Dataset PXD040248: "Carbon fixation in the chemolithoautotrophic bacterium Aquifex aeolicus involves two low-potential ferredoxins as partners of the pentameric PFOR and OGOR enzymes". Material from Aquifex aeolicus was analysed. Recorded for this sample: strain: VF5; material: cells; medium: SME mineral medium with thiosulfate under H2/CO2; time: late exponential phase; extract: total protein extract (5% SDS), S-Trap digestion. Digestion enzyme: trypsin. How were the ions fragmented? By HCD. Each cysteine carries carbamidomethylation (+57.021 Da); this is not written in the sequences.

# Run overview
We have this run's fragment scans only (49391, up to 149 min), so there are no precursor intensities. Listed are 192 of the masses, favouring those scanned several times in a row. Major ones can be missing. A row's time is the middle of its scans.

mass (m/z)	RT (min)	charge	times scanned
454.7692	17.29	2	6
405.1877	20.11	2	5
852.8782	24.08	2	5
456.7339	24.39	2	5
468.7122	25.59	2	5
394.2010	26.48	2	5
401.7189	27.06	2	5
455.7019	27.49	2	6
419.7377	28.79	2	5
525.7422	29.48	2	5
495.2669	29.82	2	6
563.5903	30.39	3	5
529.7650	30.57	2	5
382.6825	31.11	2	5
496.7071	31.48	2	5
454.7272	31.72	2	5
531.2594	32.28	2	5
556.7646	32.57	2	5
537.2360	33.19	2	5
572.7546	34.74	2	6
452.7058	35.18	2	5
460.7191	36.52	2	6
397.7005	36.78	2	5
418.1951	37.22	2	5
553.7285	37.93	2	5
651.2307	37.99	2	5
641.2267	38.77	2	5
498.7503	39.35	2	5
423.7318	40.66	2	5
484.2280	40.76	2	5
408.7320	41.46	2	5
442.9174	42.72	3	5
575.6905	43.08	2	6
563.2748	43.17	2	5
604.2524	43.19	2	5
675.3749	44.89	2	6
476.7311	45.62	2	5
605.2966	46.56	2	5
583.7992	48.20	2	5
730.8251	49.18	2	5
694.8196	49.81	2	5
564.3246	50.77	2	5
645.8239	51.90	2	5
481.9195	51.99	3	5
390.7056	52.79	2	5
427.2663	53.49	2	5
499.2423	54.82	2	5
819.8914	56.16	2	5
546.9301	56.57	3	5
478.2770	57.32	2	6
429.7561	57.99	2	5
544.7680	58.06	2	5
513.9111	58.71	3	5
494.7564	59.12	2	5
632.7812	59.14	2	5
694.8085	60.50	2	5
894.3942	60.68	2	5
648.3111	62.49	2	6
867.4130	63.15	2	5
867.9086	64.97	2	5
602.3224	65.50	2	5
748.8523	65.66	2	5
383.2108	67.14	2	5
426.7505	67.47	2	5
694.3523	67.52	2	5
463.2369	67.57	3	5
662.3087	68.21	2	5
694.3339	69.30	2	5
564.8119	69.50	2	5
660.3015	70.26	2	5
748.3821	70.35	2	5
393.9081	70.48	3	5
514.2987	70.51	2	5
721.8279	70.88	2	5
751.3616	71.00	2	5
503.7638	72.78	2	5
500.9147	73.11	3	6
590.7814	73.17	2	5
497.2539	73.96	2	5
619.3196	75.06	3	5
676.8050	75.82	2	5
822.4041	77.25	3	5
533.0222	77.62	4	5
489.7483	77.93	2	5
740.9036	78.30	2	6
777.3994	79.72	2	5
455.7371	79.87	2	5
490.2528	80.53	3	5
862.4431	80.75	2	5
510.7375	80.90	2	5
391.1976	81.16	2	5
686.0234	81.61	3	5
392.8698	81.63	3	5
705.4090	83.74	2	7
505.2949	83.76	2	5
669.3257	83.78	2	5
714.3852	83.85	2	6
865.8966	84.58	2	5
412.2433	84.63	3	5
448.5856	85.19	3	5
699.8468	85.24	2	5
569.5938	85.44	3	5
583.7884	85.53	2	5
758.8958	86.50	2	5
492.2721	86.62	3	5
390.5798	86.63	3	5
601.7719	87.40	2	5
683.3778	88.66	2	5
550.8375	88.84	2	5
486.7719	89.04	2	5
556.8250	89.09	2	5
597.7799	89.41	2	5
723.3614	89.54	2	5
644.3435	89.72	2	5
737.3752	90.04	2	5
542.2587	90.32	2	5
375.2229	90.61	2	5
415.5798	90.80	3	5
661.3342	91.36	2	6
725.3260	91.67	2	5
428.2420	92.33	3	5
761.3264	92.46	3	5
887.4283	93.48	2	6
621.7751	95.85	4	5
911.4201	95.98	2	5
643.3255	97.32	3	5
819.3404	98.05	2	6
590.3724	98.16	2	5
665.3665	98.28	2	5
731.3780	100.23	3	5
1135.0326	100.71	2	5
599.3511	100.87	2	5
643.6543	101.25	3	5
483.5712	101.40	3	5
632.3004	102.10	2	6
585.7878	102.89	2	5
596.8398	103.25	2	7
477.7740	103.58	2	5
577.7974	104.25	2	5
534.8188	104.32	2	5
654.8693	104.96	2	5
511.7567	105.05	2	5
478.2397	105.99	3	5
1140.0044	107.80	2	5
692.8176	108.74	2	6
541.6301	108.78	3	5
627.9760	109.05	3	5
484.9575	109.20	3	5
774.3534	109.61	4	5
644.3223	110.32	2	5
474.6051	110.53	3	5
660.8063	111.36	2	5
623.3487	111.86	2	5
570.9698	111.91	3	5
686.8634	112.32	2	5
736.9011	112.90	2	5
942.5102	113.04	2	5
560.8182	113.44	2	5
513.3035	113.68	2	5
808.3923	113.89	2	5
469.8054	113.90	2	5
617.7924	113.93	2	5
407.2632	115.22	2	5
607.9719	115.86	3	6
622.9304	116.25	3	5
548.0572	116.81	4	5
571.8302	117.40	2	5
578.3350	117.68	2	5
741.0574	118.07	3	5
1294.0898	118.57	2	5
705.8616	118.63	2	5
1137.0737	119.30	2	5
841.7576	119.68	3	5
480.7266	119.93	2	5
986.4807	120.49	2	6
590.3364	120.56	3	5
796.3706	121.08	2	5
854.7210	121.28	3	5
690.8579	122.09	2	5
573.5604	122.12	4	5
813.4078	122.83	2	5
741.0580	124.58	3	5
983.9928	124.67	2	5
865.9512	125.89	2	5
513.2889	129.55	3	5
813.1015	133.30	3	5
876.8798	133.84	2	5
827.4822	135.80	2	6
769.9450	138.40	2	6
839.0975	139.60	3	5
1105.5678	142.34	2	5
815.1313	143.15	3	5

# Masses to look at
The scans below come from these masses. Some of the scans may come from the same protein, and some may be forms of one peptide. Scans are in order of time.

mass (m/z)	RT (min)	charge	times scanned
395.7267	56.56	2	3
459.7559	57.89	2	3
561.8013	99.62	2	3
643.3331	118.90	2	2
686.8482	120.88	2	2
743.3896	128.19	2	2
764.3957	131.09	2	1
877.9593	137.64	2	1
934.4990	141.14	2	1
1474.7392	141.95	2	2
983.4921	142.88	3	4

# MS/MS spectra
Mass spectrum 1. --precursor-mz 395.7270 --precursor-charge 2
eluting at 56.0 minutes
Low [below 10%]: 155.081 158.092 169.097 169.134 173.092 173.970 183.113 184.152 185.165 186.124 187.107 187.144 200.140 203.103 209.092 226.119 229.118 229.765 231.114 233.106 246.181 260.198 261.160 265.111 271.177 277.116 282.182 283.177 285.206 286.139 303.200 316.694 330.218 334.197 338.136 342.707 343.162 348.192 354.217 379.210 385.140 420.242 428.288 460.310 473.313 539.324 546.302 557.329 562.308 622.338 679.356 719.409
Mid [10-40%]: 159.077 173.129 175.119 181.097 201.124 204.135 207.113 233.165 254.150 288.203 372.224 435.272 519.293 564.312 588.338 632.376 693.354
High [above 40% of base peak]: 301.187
Peptide: ASLFAPGK
Confidence: 99%
What each peak is: 155.08 int PG; 159.08 b2; 169.10 int AP; 173.13 int SL-CO; 183.11 int SL-H2O; 186.12 y2-H2O; 187.11 y2-NH3; 201.12 int SL; 204.14 y2; 226.12 int APG; 233.17 int LF-CO; 254.15 b3-H2O; 261.16 int LF; 283.18 y3-H2O; 301.19 y3; 316.69 y6²⁺; 348.19 int SLF; 354.22 y4-H2O; 372.22 y4; 519.29 y5; 632.38 y6; 719.41 y7

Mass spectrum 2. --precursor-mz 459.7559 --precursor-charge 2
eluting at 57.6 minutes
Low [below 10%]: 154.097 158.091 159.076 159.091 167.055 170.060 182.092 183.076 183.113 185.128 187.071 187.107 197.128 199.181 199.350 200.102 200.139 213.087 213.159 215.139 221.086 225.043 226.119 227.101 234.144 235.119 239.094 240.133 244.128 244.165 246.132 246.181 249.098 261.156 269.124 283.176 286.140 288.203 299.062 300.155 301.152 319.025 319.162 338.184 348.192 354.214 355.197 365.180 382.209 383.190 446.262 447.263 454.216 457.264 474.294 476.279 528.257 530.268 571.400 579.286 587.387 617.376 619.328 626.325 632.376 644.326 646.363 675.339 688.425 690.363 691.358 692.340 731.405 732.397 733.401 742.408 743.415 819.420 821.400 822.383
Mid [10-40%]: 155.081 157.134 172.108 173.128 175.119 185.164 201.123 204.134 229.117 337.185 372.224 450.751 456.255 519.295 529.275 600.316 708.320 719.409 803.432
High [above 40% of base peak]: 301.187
Relative to scan 1, the neutral mass is about 128.06 Da heavier. Shared peaks include that scan's y2, y3, y4, y5, y6 and y7.
Peptide: QASLFAPGK
Confidence: 99%
What each peak is: 155.08 int PG; 159.08 int AS; 172.11 a2; 173.13 int SL-CO; 182.09 b2-H2O; 183.08 b2-NH3; 183.11 int SL-H2O; 187.11 y2-NH3; 200.10 b2; 201.12 int SL; 204.13 y2; 226.12 int APG; 269.12 b3-H2O; 283.18 y3-H2O; 301.19 y3; 348.19 int SLF; 354.21 y4-H2O; 355.20 y4-NH3; 372.22 y4; 382.21 b4-H2O; 383.19 b4-NH3; 450.75 parent-H2O²⁺; 519.30 y5; 529.28 b5-H2O; 600.32 b6-H2O; 632.38 y6; 719.41 y7

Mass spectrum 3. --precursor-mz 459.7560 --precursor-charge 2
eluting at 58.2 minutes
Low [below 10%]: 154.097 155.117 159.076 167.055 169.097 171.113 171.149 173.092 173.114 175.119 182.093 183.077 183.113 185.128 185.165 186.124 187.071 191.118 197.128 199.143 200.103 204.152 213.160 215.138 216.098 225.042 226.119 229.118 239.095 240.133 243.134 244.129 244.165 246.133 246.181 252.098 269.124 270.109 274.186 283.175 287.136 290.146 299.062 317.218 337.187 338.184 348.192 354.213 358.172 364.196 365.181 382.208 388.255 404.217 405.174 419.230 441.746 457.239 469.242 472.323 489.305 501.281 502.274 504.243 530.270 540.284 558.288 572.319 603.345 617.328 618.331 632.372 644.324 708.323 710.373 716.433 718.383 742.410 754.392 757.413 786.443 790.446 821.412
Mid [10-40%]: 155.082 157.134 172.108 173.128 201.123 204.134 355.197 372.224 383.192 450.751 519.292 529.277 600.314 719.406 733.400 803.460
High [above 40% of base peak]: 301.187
The same precursor as scan 2. The peaks in common include that scan's b2, y2, y3, y4, y5, y6 and y7.
Peptide: QASLFAPGK
Confidence: 99%
What each peak is: 155.08 int PG; 159.08 int AS; 169.10 int AP; 172.11 a2; 173.13 int SL-CO; 182.09 b2-H2O; 183.08 b2-NH3; 183.11 int SL-H2O; 186.12 y2-H2O; 200.10 b2; 201.12 int SL; 204.13 y2; 226.12 int APG; 269.12 b3-H2O; 270.11 b3-NH3; 283.18 y3-H2O; 287.14 b3; 301.19 y3; 348.19 int SLF; 354.21 y4-H2O; 355.20 y4-NH3; 372.22 y4; 382.21 b4-H2O; 383.19 b4-NH3; 419.23 int ASLF; 450.75 parent-H2O²⁺; 519.29 y5; 529.28 b5-H2O; 600.31 b6-H2O; 632.37 y6; 719.41 y7; 754.39 b8-H2O; 790.45 y8

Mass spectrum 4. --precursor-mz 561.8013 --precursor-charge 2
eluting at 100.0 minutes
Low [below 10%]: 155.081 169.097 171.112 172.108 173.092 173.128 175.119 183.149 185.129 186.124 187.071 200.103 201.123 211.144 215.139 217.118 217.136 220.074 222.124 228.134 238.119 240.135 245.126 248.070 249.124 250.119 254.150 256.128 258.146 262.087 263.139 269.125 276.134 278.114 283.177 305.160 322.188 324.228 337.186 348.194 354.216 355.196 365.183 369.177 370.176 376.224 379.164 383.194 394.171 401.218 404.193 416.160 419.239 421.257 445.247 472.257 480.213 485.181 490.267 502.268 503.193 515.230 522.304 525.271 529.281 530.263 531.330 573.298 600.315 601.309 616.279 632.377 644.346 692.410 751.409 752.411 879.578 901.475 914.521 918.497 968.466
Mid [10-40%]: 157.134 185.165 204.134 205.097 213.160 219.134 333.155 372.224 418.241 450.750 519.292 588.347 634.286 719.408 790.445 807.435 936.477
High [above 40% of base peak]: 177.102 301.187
Relative to scan 3, the neutral mass is about 204.09 Da heavier. The peaks in common include that scan's y2, y3, y4, y5, y6, y7 and y8. Moved by the same mass: that scan's b2 to 404.19 (b4 here).
Peptide: GFQASLFAPGK
Confidence: 99%
What each peak is: 155.08 int PG; 169.10 int AP; 172.11 int QA-CO; 173.13 int SL-CO; 177.10 a2; 186.12 y2-H2O; 200.10 int QA; 201.12 int SL; 204.13 y2; 205.10 b2; 276.13 int FQ; 283.18 y3-H2O; 301.19 y3; 305.16 a3; 333.16 b3; 348.19 int SLF; 354.22 y4-H2O; 355.20 y4-NH3; 372.22 y4; 404.19 b4; 450.75 y9-H2O²⁺; 502.27 y5-NH3; 519.29 y5; 632.38 y6; 719.41 y7; 790.45 y8; 901.48 y9-NH3; 918.50 y9

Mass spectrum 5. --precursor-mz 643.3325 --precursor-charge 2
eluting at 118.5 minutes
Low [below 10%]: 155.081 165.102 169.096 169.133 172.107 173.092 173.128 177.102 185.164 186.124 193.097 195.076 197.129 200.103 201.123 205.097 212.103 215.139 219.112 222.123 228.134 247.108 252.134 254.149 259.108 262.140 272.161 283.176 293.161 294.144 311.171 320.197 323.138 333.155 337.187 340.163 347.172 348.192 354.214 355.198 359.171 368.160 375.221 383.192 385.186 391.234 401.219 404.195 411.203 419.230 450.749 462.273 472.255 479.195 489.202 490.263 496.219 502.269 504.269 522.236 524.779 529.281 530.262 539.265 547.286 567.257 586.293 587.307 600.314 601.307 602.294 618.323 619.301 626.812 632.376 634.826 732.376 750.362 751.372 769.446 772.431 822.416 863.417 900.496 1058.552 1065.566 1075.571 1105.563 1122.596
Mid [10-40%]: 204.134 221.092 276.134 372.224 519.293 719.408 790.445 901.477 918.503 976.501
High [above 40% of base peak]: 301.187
Compared with scan 4, this peptide measures about 163.06 Da heavier. Recurring here: scan 4's y2, y3, y4, y5, y6, y7, y8 and y9. Shifted by that mass: scan 4's b2 to 368.16 (b3 here), b3 to 496.22 (b4 here), b4 to 567.26 (b5 here).
Peptide: YGFQASLFAPGK
Confidence: 99%
What each peak is: 155.08 int PG; 169.10 int AP; 172.11 int QA-CO; 173.13 int SL-CO; 177.10 int GF-CO; 186.12 y2-H2O; 193.10 a2; 200.10 int QA; 201.12 int SL; 204.13 y2; 205.10 int GF; 219.11 int FA; 221.09 b2; 254.15 int ASL-H2O; 272.16 int ASL; 276.13 int FQ; 283.18 y3-H2O; 301.19 y3; 333.16 int GFQ; 340.16 a3; 347.17 int FQA; 348.19 int SLF; 354.21 y4-H2O; 355.20 y4-NH3; 368.16 b3; 372.22 y4; 404.20 int GFQA; 419.23 int ASLF; 450.75 y9-H2O²⁺; 479.20 b4-NH3; 496.22 b4; 502.27 y5-NH3; 519.29 y5; 524.78 y10-NH3²⁺; 539.27 a5; 567.26 b5; 632.38 y6; 719.41 y7; 772.43 y8-H2O; 790.45 y8; 900.50 y9-H2O; 901.48 y9-NH3; 918.50 y9; 1065.57 y10; 1105.56 y11-NH3; 1122.60 y11

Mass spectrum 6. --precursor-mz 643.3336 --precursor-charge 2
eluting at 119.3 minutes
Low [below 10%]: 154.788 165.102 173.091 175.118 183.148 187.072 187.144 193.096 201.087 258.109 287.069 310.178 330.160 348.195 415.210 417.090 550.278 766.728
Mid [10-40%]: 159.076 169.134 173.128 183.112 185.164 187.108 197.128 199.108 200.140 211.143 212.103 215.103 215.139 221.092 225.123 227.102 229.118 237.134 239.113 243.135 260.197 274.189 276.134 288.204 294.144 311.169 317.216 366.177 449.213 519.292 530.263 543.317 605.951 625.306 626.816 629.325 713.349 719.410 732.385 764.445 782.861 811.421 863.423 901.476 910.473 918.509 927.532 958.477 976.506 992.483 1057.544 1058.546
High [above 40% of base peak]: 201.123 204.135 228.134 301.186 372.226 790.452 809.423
The same precursor as scan 5. Shared peaks include scan 5's b2, y2, y3, y4, y5, y7, y8 and y9.
Peptide: YGFQASLFAPGK
Confidence: 99%
What each peak is: 187.11 y2-NH3; 193.10 a2; 204.14 y2; 221.09 b2; 301.19 y3; 348.20 int SLF; 372.23 y4; 519.29 y5; 719.41 y7; 790.45 y8; 901.48 y9-NH3; 918.51 y9

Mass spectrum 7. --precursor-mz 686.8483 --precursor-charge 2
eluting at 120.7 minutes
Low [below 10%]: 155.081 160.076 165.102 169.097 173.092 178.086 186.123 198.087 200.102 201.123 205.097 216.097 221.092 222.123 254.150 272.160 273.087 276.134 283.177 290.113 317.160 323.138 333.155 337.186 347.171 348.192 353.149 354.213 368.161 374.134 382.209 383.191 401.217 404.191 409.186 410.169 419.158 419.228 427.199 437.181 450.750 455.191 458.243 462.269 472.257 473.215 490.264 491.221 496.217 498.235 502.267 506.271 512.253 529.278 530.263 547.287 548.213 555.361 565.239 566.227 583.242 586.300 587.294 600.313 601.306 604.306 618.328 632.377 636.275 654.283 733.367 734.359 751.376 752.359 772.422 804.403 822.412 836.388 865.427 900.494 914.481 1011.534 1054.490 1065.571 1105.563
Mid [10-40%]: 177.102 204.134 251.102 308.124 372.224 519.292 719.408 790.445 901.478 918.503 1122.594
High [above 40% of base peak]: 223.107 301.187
Relative to scan 6, this peptide measures about 87.03 Da heavier. Recurring here: scan 6's y2, y3, y4, y5, y7, y8 and y9. Shifted by that mass: that scan's b2 to 308.12 (b3 here).
Peptide: SYGFQASLFAPGK
Confidence: 99%
What each peak is: 155.08 int PG; 169.10 int AP; 177.10 int GF-CO; 186.12 y2-H2O; 200.10 int QA; 201.12 int SL; 204.13 y2; 205.10 int GF; 221.09 int YG; 223.11 a2; 251.10 b2; 254.15 int ASL-H2O; 272.16 int ASL; 276.13 int FQ; 283.18 y3-H2O; 290.11 b3-H2O; 301.19 y3; 308.12 b3; 333.16 int GFQ; 347.17 int FQA; 348.19 int SLF; 354.21 y4-H2O; 368.16 int YGF; 372.22 y4; 404.19 int GFQA; 419.23 int ASLF; 427.20 a4; 437.18 b4-H2O; 450.75 y9-H2O²⁺; 455.19 b4; 496.22 int YGFQ; 502.27 y5-NH3; 519.29 y5; 565.24 b5-H2O; 566.23 b5-NH3; 632.38 y6; 636.28 b6-H2O; 654.28 b6; 719.41 y7; 790.45 y8; 836.39 b8-H2O; 900.49 y9-H2O; 901.48 y9-NH3; 918.50 y9; 1054.49 b10-H2O; 1065.57 y10; 1105.56 y11-NH3; 1122.59 y11

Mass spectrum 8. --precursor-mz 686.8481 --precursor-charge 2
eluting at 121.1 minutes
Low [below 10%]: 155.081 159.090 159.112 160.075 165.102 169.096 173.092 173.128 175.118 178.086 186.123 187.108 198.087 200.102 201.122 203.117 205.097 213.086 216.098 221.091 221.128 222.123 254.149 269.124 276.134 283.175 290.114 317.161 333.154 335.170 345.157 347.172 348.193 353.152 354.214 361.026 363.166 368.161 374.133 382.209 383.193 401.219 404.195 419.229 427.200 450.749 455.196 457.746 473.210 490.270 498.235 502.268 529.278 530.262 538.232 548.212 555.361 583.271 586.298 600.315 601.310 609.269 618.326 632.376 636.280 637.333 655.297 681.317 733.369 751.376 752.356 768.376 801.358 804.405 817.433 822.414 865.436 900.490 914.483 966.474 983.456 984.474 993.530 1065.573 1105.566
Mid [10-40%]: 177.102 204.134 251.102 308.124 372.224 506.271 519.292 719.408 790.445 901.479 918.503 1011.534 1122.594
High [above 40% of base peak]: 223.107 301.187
Same precursor as scan 7 and at about the same time. The peaks in common include that scan's y4, y5, y6, y7, y8, y9, y10 and y11.
Peptide: SYGFQASLFAPGK
Confidence: 99%
What each peak is: 155.08 int PG; 169.10 int AP; 173.13 int SL-CO; 177.10 int GF-CO; 186.12 y2-H2O; 187.11 y2-NH3; 200.10 int QA; 201.12 int SL; 204.13 y2; 205.10 int GF; 221.09 int YG; 223.11 a2; 251.10 b2; 276.13 int FQ; 283.18 y3-H2O; 290.11 b3-H2O; 301.19 y3; 308.12 b3; 333.15 int GFQ; 347.17 int FQA; 348.19 int SLF; 354.21 y4-H2O; 368.16 int YGF; 372.22 y4; 404.20 int GFQA; 419.23 int ASLF; 427.20 a4; 450.75 y9-H2O²⁺; 455.20 b4; 502.27 y5-NH3; 519.29 y5; 632.38 y6; 636.28 b6-H2O; 719.41 y7; 790.45 y8; 900.49 y9-H2O; 901.48 y9-NH3; 918.50 y9; 983.46 b9-H2O; 1065.57 y10; 1105.57 y11-NH3; 1122.59 y11

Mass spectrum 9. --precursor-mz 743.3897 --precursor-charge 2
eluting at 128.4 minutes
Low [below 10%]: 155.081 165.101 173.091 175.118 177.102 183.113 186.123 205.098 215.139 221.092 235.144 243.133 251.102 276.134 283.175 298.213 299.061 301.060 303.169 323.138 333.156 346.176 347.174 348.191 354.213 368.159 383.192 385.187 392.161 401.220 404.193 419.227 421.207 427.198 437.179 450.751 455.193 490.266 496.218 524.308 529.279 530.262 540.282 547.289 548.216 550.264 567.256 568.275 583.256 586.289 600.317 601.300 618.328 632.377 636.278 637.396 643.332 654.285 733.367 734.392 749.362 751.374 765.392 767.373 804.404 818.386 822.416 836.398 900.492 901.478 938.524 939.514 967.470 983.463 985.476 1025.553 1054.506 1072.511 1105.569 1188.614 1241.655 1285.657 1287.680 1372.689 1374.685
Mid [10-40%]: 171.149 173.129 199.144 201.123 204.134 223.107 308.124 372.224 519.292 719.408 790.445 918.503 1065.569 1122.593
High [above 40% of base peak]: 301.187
Relative to scan 7, the neutral mass is about 113.08 Da heavier. Shared peaks include that scan's y4, y5, y6, y7, y8, y9, y10 and y11. Moved by the same mass: that scan's b3 to 421.21 (b4 here), b4 to 568.28 (b5 here), b6 to 767.37 (b7 here).
Peptide: ISYGFQASLFAPGK
Confidence: 99%
What each peak is: 155.08 int PG; 173.13 a2; 177.10 int GF-CO; 183.11 b2-H2O; 186.12 y2-H2O; 201.12 b2; 204.13 y2; 205.10 int GF; 221.09 int YG; 223.11 int SY-CO; 251.10 int SY; 276.13 int FQ; 283.18 y3-H2O; 301.19 y3; 308.12 int SYG; 333.16 int GFQ; 346.18 b3-H2O; 347.17 int FQA; 348.19 int SLF; 354.21 y4-H2O; 368.16 int YGF; 372.22 y4; 404.19 int GFQA; 419.23 int ASLF; 421.21 b4; 450.75 y9-H2O²⁺; 455.19 int SYGF; 496.22 int YGFQ; 519.29 y5; 540.28 a5; 550.26 b5-H2O; 568.28 b5; 632.38 y6; 643.33 y12²⁺; 719.41 y7; 749.36 b7-H2O; 767.37 b7; 790.45 y8; 836.40 b8-H2O; 900.49 y9-H2O; 901.48 y9-NH3; 918.50 y9; 1065.57 y10; 1105.57 y11-NH3; 1122.59 y11; 1285.66 y12; 1372.69 y13

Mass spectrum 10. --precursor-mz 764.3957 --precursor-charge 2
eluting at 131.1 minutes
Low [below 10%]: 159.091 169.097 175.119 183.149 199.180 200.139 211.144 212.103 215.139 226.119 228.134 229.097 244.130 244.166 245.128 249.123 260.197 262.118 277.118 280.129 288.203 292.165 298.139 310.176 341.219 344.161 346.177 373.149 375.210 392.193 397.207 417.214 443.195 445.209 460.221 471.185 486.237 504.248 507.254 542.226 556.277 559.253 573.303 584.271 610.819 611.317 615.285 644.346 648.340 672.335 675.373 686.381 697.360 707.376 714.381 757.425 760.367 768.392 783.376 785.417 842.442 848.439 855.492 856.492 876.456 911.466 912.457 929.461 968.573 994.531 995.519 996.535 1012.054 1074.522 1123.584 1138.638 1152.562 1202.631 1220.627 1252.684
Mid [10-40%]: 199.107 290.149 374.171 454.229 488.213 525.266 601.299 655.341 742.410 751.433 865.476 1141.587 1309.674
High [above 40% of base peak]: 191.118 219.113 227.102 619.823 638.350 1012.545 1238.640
Peptide: AFAPEFNIIAGSYK
Confidence: 99%
What each peak is: 169.10 int AP; 191.12 a2; 199.11 int PE-CO; 200.14 int NI-CO; 219.11 b2; 227.10 int PE; 228.13 int NI; 249.12 int EF-CO; 262.12 int FN; 277.12 int EF; 280.13 int APE-H2O; 290.15 b3; 292.17 y2-H2O; 298.14 int APE; 310.18 y2; 341.22 int NII; 374.17 int PEF; 397.21 y3; 445.21 int FAPE; 454.23 y4; 488.21 int PEFN; 504.25 int EFNI; 507.25 y5-H2O; 525.27 y5; 601.30 int PEFNI; 610.82 y11-H2O²⁺; 611.32 y11-H2O²⁺ iso1; 619.82 y11²⁺; 638.35 y6; 655.34 y12²⁺; 714.38 int PEFNII; 751.43 y7; 865.48 y8; 994.53 y9-H2O; 995.52 y9-NH3; 1012.55 y9; 1123.58 y10-H2O; 1141.59 y10; 1220.63 y11-H2O; 1238.64 y11; 1309.67 y12

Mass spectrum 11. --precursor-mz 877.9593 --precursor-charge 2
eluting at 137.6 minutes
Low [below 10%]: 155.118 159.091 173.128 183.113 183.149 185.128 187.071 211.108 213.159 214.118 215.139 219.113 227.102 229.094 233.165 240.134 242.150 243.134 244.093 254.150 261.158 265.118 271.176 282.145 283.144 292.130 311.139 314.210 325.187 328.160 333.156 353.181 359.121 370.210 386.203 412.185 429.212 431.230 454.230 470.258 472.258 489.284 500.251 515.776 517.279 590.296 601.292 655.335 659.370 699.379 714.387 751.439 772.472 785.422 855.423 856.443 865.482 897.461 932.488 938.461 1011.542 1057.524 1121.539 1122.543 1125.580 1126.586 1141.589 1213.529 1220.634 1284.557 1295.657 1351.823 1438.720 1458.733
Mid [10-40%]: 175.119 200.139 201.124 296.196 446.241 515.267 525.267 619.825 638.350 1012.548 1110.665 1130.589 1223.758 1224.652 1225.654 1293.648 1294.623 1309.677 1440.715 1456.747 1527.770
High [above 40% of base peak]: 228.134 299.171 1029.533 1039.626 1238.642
Against scan 10, this peptide measures about 227.13 Da heavier. The peaks in common include scan 10's y6, y7, y8, y9, y10, y11, y11²⁺ and y12. Shifted by that mass: scan 10's b2 to 446.24 (b4 here), b3 to 517.28 (b5 here).
Peptide: NLAFAPEFNIIAGSYK
Confidence: 99%
What each peak is: 185.13 int LA; 200.14 a2; 211.11 b2-NH3; 219.11 int AF; 227.10 int PE; 228.13 b2; 242.15 int IAG; 271.18 a3; 282.15 b3-NH3; 299.17 b3; 429.21 b4-NH3; 446.24 b4; 454.23 y4; 489.28 a5; 500.25 b5-NH3; 517.28 b5; 525.27 y5; 619.83 y11²⁺; 638.35 y6; 714.39 int PEFNII; 751.44 y7; 865.48 y8; 1012.55 y9; 1141.59 y10; 1220.63 y11-H2O; 1238.64 y11; 1309.68 y12; 1456.75 y13; 1527.77 y14

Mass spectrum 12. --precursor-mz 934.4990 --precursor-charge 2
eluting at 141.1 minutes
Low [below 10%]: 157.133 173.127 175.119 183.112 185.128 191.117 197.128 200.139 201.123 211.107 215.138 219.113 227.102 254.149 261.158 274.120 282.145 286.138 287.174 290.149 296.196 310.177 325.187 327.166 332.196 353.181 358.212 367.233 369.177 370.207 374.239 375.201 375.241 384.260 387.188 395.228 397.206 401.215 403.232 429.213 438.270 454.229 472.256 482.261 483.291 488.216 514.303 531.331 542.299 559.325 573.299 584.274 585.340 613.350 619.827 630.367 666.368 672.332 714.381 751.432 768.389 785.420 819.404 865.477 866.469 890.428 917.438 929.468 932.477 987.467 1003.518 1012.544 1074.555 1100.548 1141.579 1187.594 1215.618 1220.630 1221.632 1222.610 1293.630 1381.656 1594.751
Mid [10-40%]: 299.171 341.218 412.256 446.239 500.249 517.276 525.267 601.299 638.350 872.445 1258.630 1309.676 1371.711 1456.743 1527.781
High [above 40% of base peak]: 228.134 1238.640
Relative to scan 11, this peptide measures about 113.08 Da heavier. The peaks in common include that scan's y8, y9, y10, y11, y11²⁺, y12, y13 and y14. Moved by the same mass: scan 11's b2 to 341.22 (b3 here), b3 to 412.26 (b4 here), b4 to 559.33 (b5 here), b5 to 630.37 (b6 here).
Peptide: INLAFAPEFNIIAGSYK
Confidence: 99%
What each peak is: 157.13 int LA-CO; 185.13 int LA; 191.12 int AF-CO; 200.14 a2; 211.11 b2-NH3; 219.11 int AF; 227.10 int PE; 228.13 b2; 290.15 int AFA; 299.17 int NLA; 310.18 y2; 332.20 int LAF; 341.22 b3; 375.20 int FNI; 384.26 a4; 395.23 b4-NH3; 397.21 y3; 403.23 int LAFA; 412.26 b4; 446.24 int NLAF; 454.23 y4; 488.22 int PEFN; 525.27 y5; 531.33 a5; 542.30 b5-NH3; 559.33 b5; 601.30 int PEFNI; 619.83 y11²⁺; 630.37 b6; 638.35 y6; 714.38 int PEFNII; 751.43 y7; 865.48 y8; 1003.52 b9; 1012.54 y9; 1100.55 b10-NH3; 1141.58 y10; 1220.63 y11-H2O; 1221.63 y11-H2O iso1; 1238.64 y11; 1309.68 y12; 1456.74 y13; 1527.78 y14

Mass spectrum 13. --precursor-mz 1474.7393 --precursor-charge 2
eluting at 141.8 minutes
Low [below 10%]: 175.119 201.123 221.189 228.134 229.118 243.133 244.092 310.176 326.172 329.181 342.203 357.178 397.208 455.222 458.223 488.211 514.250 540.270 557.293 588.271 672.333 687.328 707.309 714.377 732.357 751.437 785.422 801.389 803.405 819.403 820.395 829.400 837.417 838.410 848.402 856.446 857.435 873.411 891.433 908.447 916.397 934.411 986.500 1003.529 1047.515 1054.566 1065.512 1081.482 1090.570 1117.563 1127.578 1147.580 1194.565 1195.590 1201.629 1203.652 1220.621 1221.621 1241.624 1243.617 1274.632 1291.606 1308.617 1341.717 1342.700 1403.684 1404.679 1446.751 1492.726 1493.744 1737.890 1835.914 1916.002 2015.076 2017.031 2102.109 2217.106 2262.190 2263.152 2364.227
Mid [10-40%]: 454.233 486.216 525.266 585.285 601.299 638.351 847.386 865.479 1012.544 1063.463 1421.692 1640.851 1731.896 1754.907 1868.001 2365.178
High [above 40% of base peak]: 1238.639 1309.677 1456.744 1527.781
Against scan 12, this peptide measures about 1080.48 Da heavier. The peaks in common include scan 12's y6, y7, y8, y9, y11, y12, y13 and y14. Moved by the same mass: that scan's b2 to 1308.62 (b12 here), b3 to 1421.69 (b13 here), b4 to 1492.73 (b14 here).
Peptide: AGDIEVFDSFINLAFAPEFNIIAGSYK
Confidence: 99%
What each peak is: 201.12 int DI-CO; 228.13 int IN; 229.12 int DI; 243.13 int IE; 244.09 b3; 310.18 y2; 329.18 a4; 342.20 int IEV; 357.18 b4; 397.21 y3; 454.23 y4; 458.22 a5; 486.22 b5; 488.21 int PEFN; 525.27 y5; 557.29 a6; 585.29 b6; 601.30 int PEFNI; 638.35 y6; 714.38 int PEFNII; 732.36 b7; 751.44 y7; 847.39 b8; 865.48 y8; 916.40 b9-H2O; 934.41 b9; 1012.54 y9; 1063.46 b10-H2O; 1081.48 b10; 1194.57 b11; 1220.62 y11-H2O; 1221.62 y11-NH3; 1238.64 y11; 1291.61 b12-NH3; 1308.62 b12; 1309.68 y12; 1403.68 b13-H2O; 1404.68 b13-NH3; 1421.69 b13; 1456.74 y13; 1492.73 b14; 1527.78 y14; 1640.85 y15; 1737.89 y16-NH3; 1754.91 y16; 1868.00 y17; 2015.08 y18; 2102.11 y19; 2217.11 y20; 2364.23 y21

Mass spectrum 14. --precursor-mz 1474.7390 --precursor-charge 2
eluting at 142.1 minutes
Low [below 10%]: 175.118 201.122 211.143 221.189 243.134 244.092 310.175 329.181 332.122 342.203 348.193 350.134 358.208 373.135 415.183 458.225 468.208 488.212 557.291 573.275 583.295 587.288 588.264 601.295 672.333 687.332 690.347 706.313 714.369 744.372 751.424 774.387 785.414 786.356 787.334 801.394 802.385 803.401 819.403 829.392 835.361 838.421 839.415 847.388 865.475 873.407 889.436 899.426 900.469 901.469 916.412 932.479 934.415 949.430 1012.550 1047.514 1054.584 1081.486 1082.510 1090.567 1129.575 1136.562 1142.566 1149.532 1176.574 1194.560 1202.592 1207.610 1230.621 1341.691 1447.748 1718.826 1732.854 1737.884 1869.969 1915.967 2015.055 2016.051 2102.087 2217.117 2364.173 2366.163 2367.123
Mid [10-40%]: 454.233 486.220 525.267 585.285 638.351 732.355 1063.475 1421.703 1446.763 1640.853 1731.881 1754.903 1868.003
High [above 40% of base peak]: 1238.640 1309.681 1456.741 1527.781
Same precursor as scan 13 and at about the same time. The peaks in common include that scan's y13, y14, y15, y16, y17, y18, y19 and y20.
Peptide: AGDIEVFDSFINLAFAPEFNIIAGSYK
Confidence: 98%
What each peak is: 243.13 int IE; 244.09 b3; 310.18 y2; 329.18 int IAGS; 332.12 int FDS-H2O; 342.20 int IEV; 348.19 int SFI; 350.13 int FDS; 415.18 int GDIE; 454.23 y4; 458.23 a5; 468.21 b5-H2O; 486.22 b5; 488.21 int PEFN; 525.27 y5; 557.29 a6; 585.29 b6; 601.30 int PEFNI; 638.35 y6; 732.36 b7; 751.42 y7; 847.39 b8; 865.48 y8; 916.41 b9-H2O; 934.42 b9; 1012.55 y9; 1063.48 b10-H2O; 1081.49 b10; 1176.57 b11-H2O; 1194.56 b11; 1238.64 y11; 1309.68 y12; 1421.70 b13; 1456.74 y13; 1527.78 y14; 1640.85 y15; 1737.88 y16-NH3; 1754.90 y16; 1868.00 y17; 2015.06 y18; 2016.05 y18 iso1; 2102.09 y19; 2217.12 y20; 2364.17 y21

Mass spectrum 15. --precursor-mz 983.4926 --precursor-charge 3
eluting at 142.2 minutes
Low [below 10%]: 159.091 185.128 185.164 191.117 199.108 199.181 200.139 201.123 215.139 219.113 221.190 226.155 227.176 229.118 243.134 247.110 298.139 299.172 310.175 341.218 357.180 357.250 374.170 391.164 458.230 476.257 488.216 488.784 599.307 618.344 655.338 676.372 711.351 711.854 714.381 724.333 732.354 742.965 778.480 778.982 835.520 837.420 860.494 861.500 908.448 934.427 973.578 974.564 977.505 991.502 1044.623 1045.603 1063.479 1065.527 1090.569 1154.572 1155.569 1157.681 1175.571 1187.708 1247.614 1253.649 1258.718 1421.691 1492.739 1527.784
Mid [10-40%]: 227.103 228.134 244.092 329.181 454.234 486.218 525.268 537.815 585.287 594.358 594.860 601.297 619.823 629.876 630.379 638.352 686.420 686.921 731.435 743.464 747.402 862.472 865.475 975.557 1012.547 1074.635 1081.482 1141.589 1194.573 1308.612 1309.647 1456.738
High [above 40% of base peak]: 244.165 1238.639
Same neutral mass as scan 14, in a different charge state and at about the same time. Shared peaks include scan 14's y4, y5, y6, y8, y9, y11, y13 and y14.
Peptide: AGDIEVFDSFINLAFAPEFNIIAGSYK
Confidence: 99%
What each peak is: 199.11 y3²⁺; 244.09 b3; 298.14 int APE; 299.17 int NLA; 310.18 y2; 329.18 a4; 341.22 int INL; 357.18 b4; 374.17 int PEF; 454.23 y4; 486.22 b5; 488.22 int PEFN; 525.27 y5; 585.29 b6; 601.30 int PEFNI; 619.82 y11²⁺; 638.35 y6; 655.34 y12²⁺; 714.38 int PEFNII; 732.35 b7; 865.48 y8; 934.43 b9; 977.51 parent-H2O³⁺; 1012.55 y9; 1063.48 b10-H2O; 1081.48 b10; 1141.59 y10; 1194.57 b11; 1238.64 y11; 1308.61 b12; 1421.69 b13; 1456.74 y13; 1492.74 b14; 1527.78 y14

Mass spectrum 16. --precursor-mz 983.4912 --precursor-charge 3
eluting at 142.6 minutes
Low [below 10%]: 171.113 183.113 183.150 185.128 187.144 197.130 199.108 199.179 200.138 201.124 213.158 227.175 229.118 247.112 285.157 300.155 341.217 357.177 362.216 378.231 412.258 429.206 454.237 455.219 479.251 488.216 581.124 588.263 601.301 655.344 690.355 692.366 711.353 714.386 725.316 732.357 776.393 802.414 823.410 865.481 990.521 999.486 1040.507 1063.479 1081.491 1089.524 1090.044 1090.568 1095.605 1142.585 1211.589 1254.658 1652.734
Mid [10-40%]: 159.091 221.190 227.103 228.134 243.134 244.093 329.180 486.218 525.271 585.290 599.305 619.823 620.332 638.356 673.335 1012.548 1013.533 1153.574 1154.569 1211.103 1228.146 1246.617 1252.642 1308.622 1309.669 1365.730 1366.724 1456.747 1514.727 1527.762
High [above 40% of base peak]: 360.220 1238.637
The same precursor as scan 15 and at about the same time. The peaks in common include that scan's y6, y8, y9, y11, y11²⁺, y12²⁺, y13 and y14.
Peptide: AGDIEVFDSFINLAFAPEFNIIAGSYK
Confidence: 99%
What each peak is: 199.11 y3²⁺; 244.09 b3; 329.18 a4; 341.22 int INL; 357.18 b4; 412.26 int INLA; 454.24 y4; 486.22 b5; 488.22 int PEFN; 525.27 y5; 585.29 b6; 601.30 int PEFNI; 619.82 y11²⁺; 620.33 y6-H2O; 638.36 y6; 655.34 y12²⁺; 714.39 int PEFNII; 732.36 b7; 865.48 y8; 1012.55 y9; 1063.48 b10-H2O; 1081.49 b10; 1238.64 y11; 1308.62 b12; 1309.67 y12; 1456.75 y13; 1527.76 y14

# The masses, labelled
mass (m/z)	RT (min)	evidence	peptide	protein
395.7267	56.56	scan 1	ASLFAPGK	Porin (O67714)
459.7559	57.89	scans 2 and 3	QASLFAPGK	Porin (O67714)
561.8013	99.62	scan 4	GFQASLFAPGK	Porin (O67714)
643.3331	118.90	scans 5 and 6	YGFQASLFAPGK	Porin (O67714)
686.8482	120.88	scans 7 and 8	SYGFQASLFAPGK	Porin (O67714)
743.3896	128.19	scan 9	ISYGFQASLFAPGK	Porin (O67714)
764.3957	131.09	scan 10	AFAPEFNIIAGSYK	Porin (O67714)
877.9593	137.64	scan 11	NLAFAPEFNIIAGSYK	Porin (O67714)
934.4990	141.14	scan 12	INLAFAPEFNIIAGSYK	Porin (O67714)
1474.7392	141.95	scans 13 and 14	AGDIEVFDSFINLAFAPEFNIIAGSYK	Porin (O67714)
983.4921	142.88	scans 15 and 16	AGDIEVFDSFINLAFAPEFNIIAGSYK	Porin (O67714)

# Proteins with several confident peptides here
- Scans 1, 2, 3, 4, 5, 6, 7, 8, 9, 10, 11, 12, 13, 14, 15 and 16: 10 peptides of Porin (aq_1862, O67714). These scans cover residues 81-121 of its 385 residues.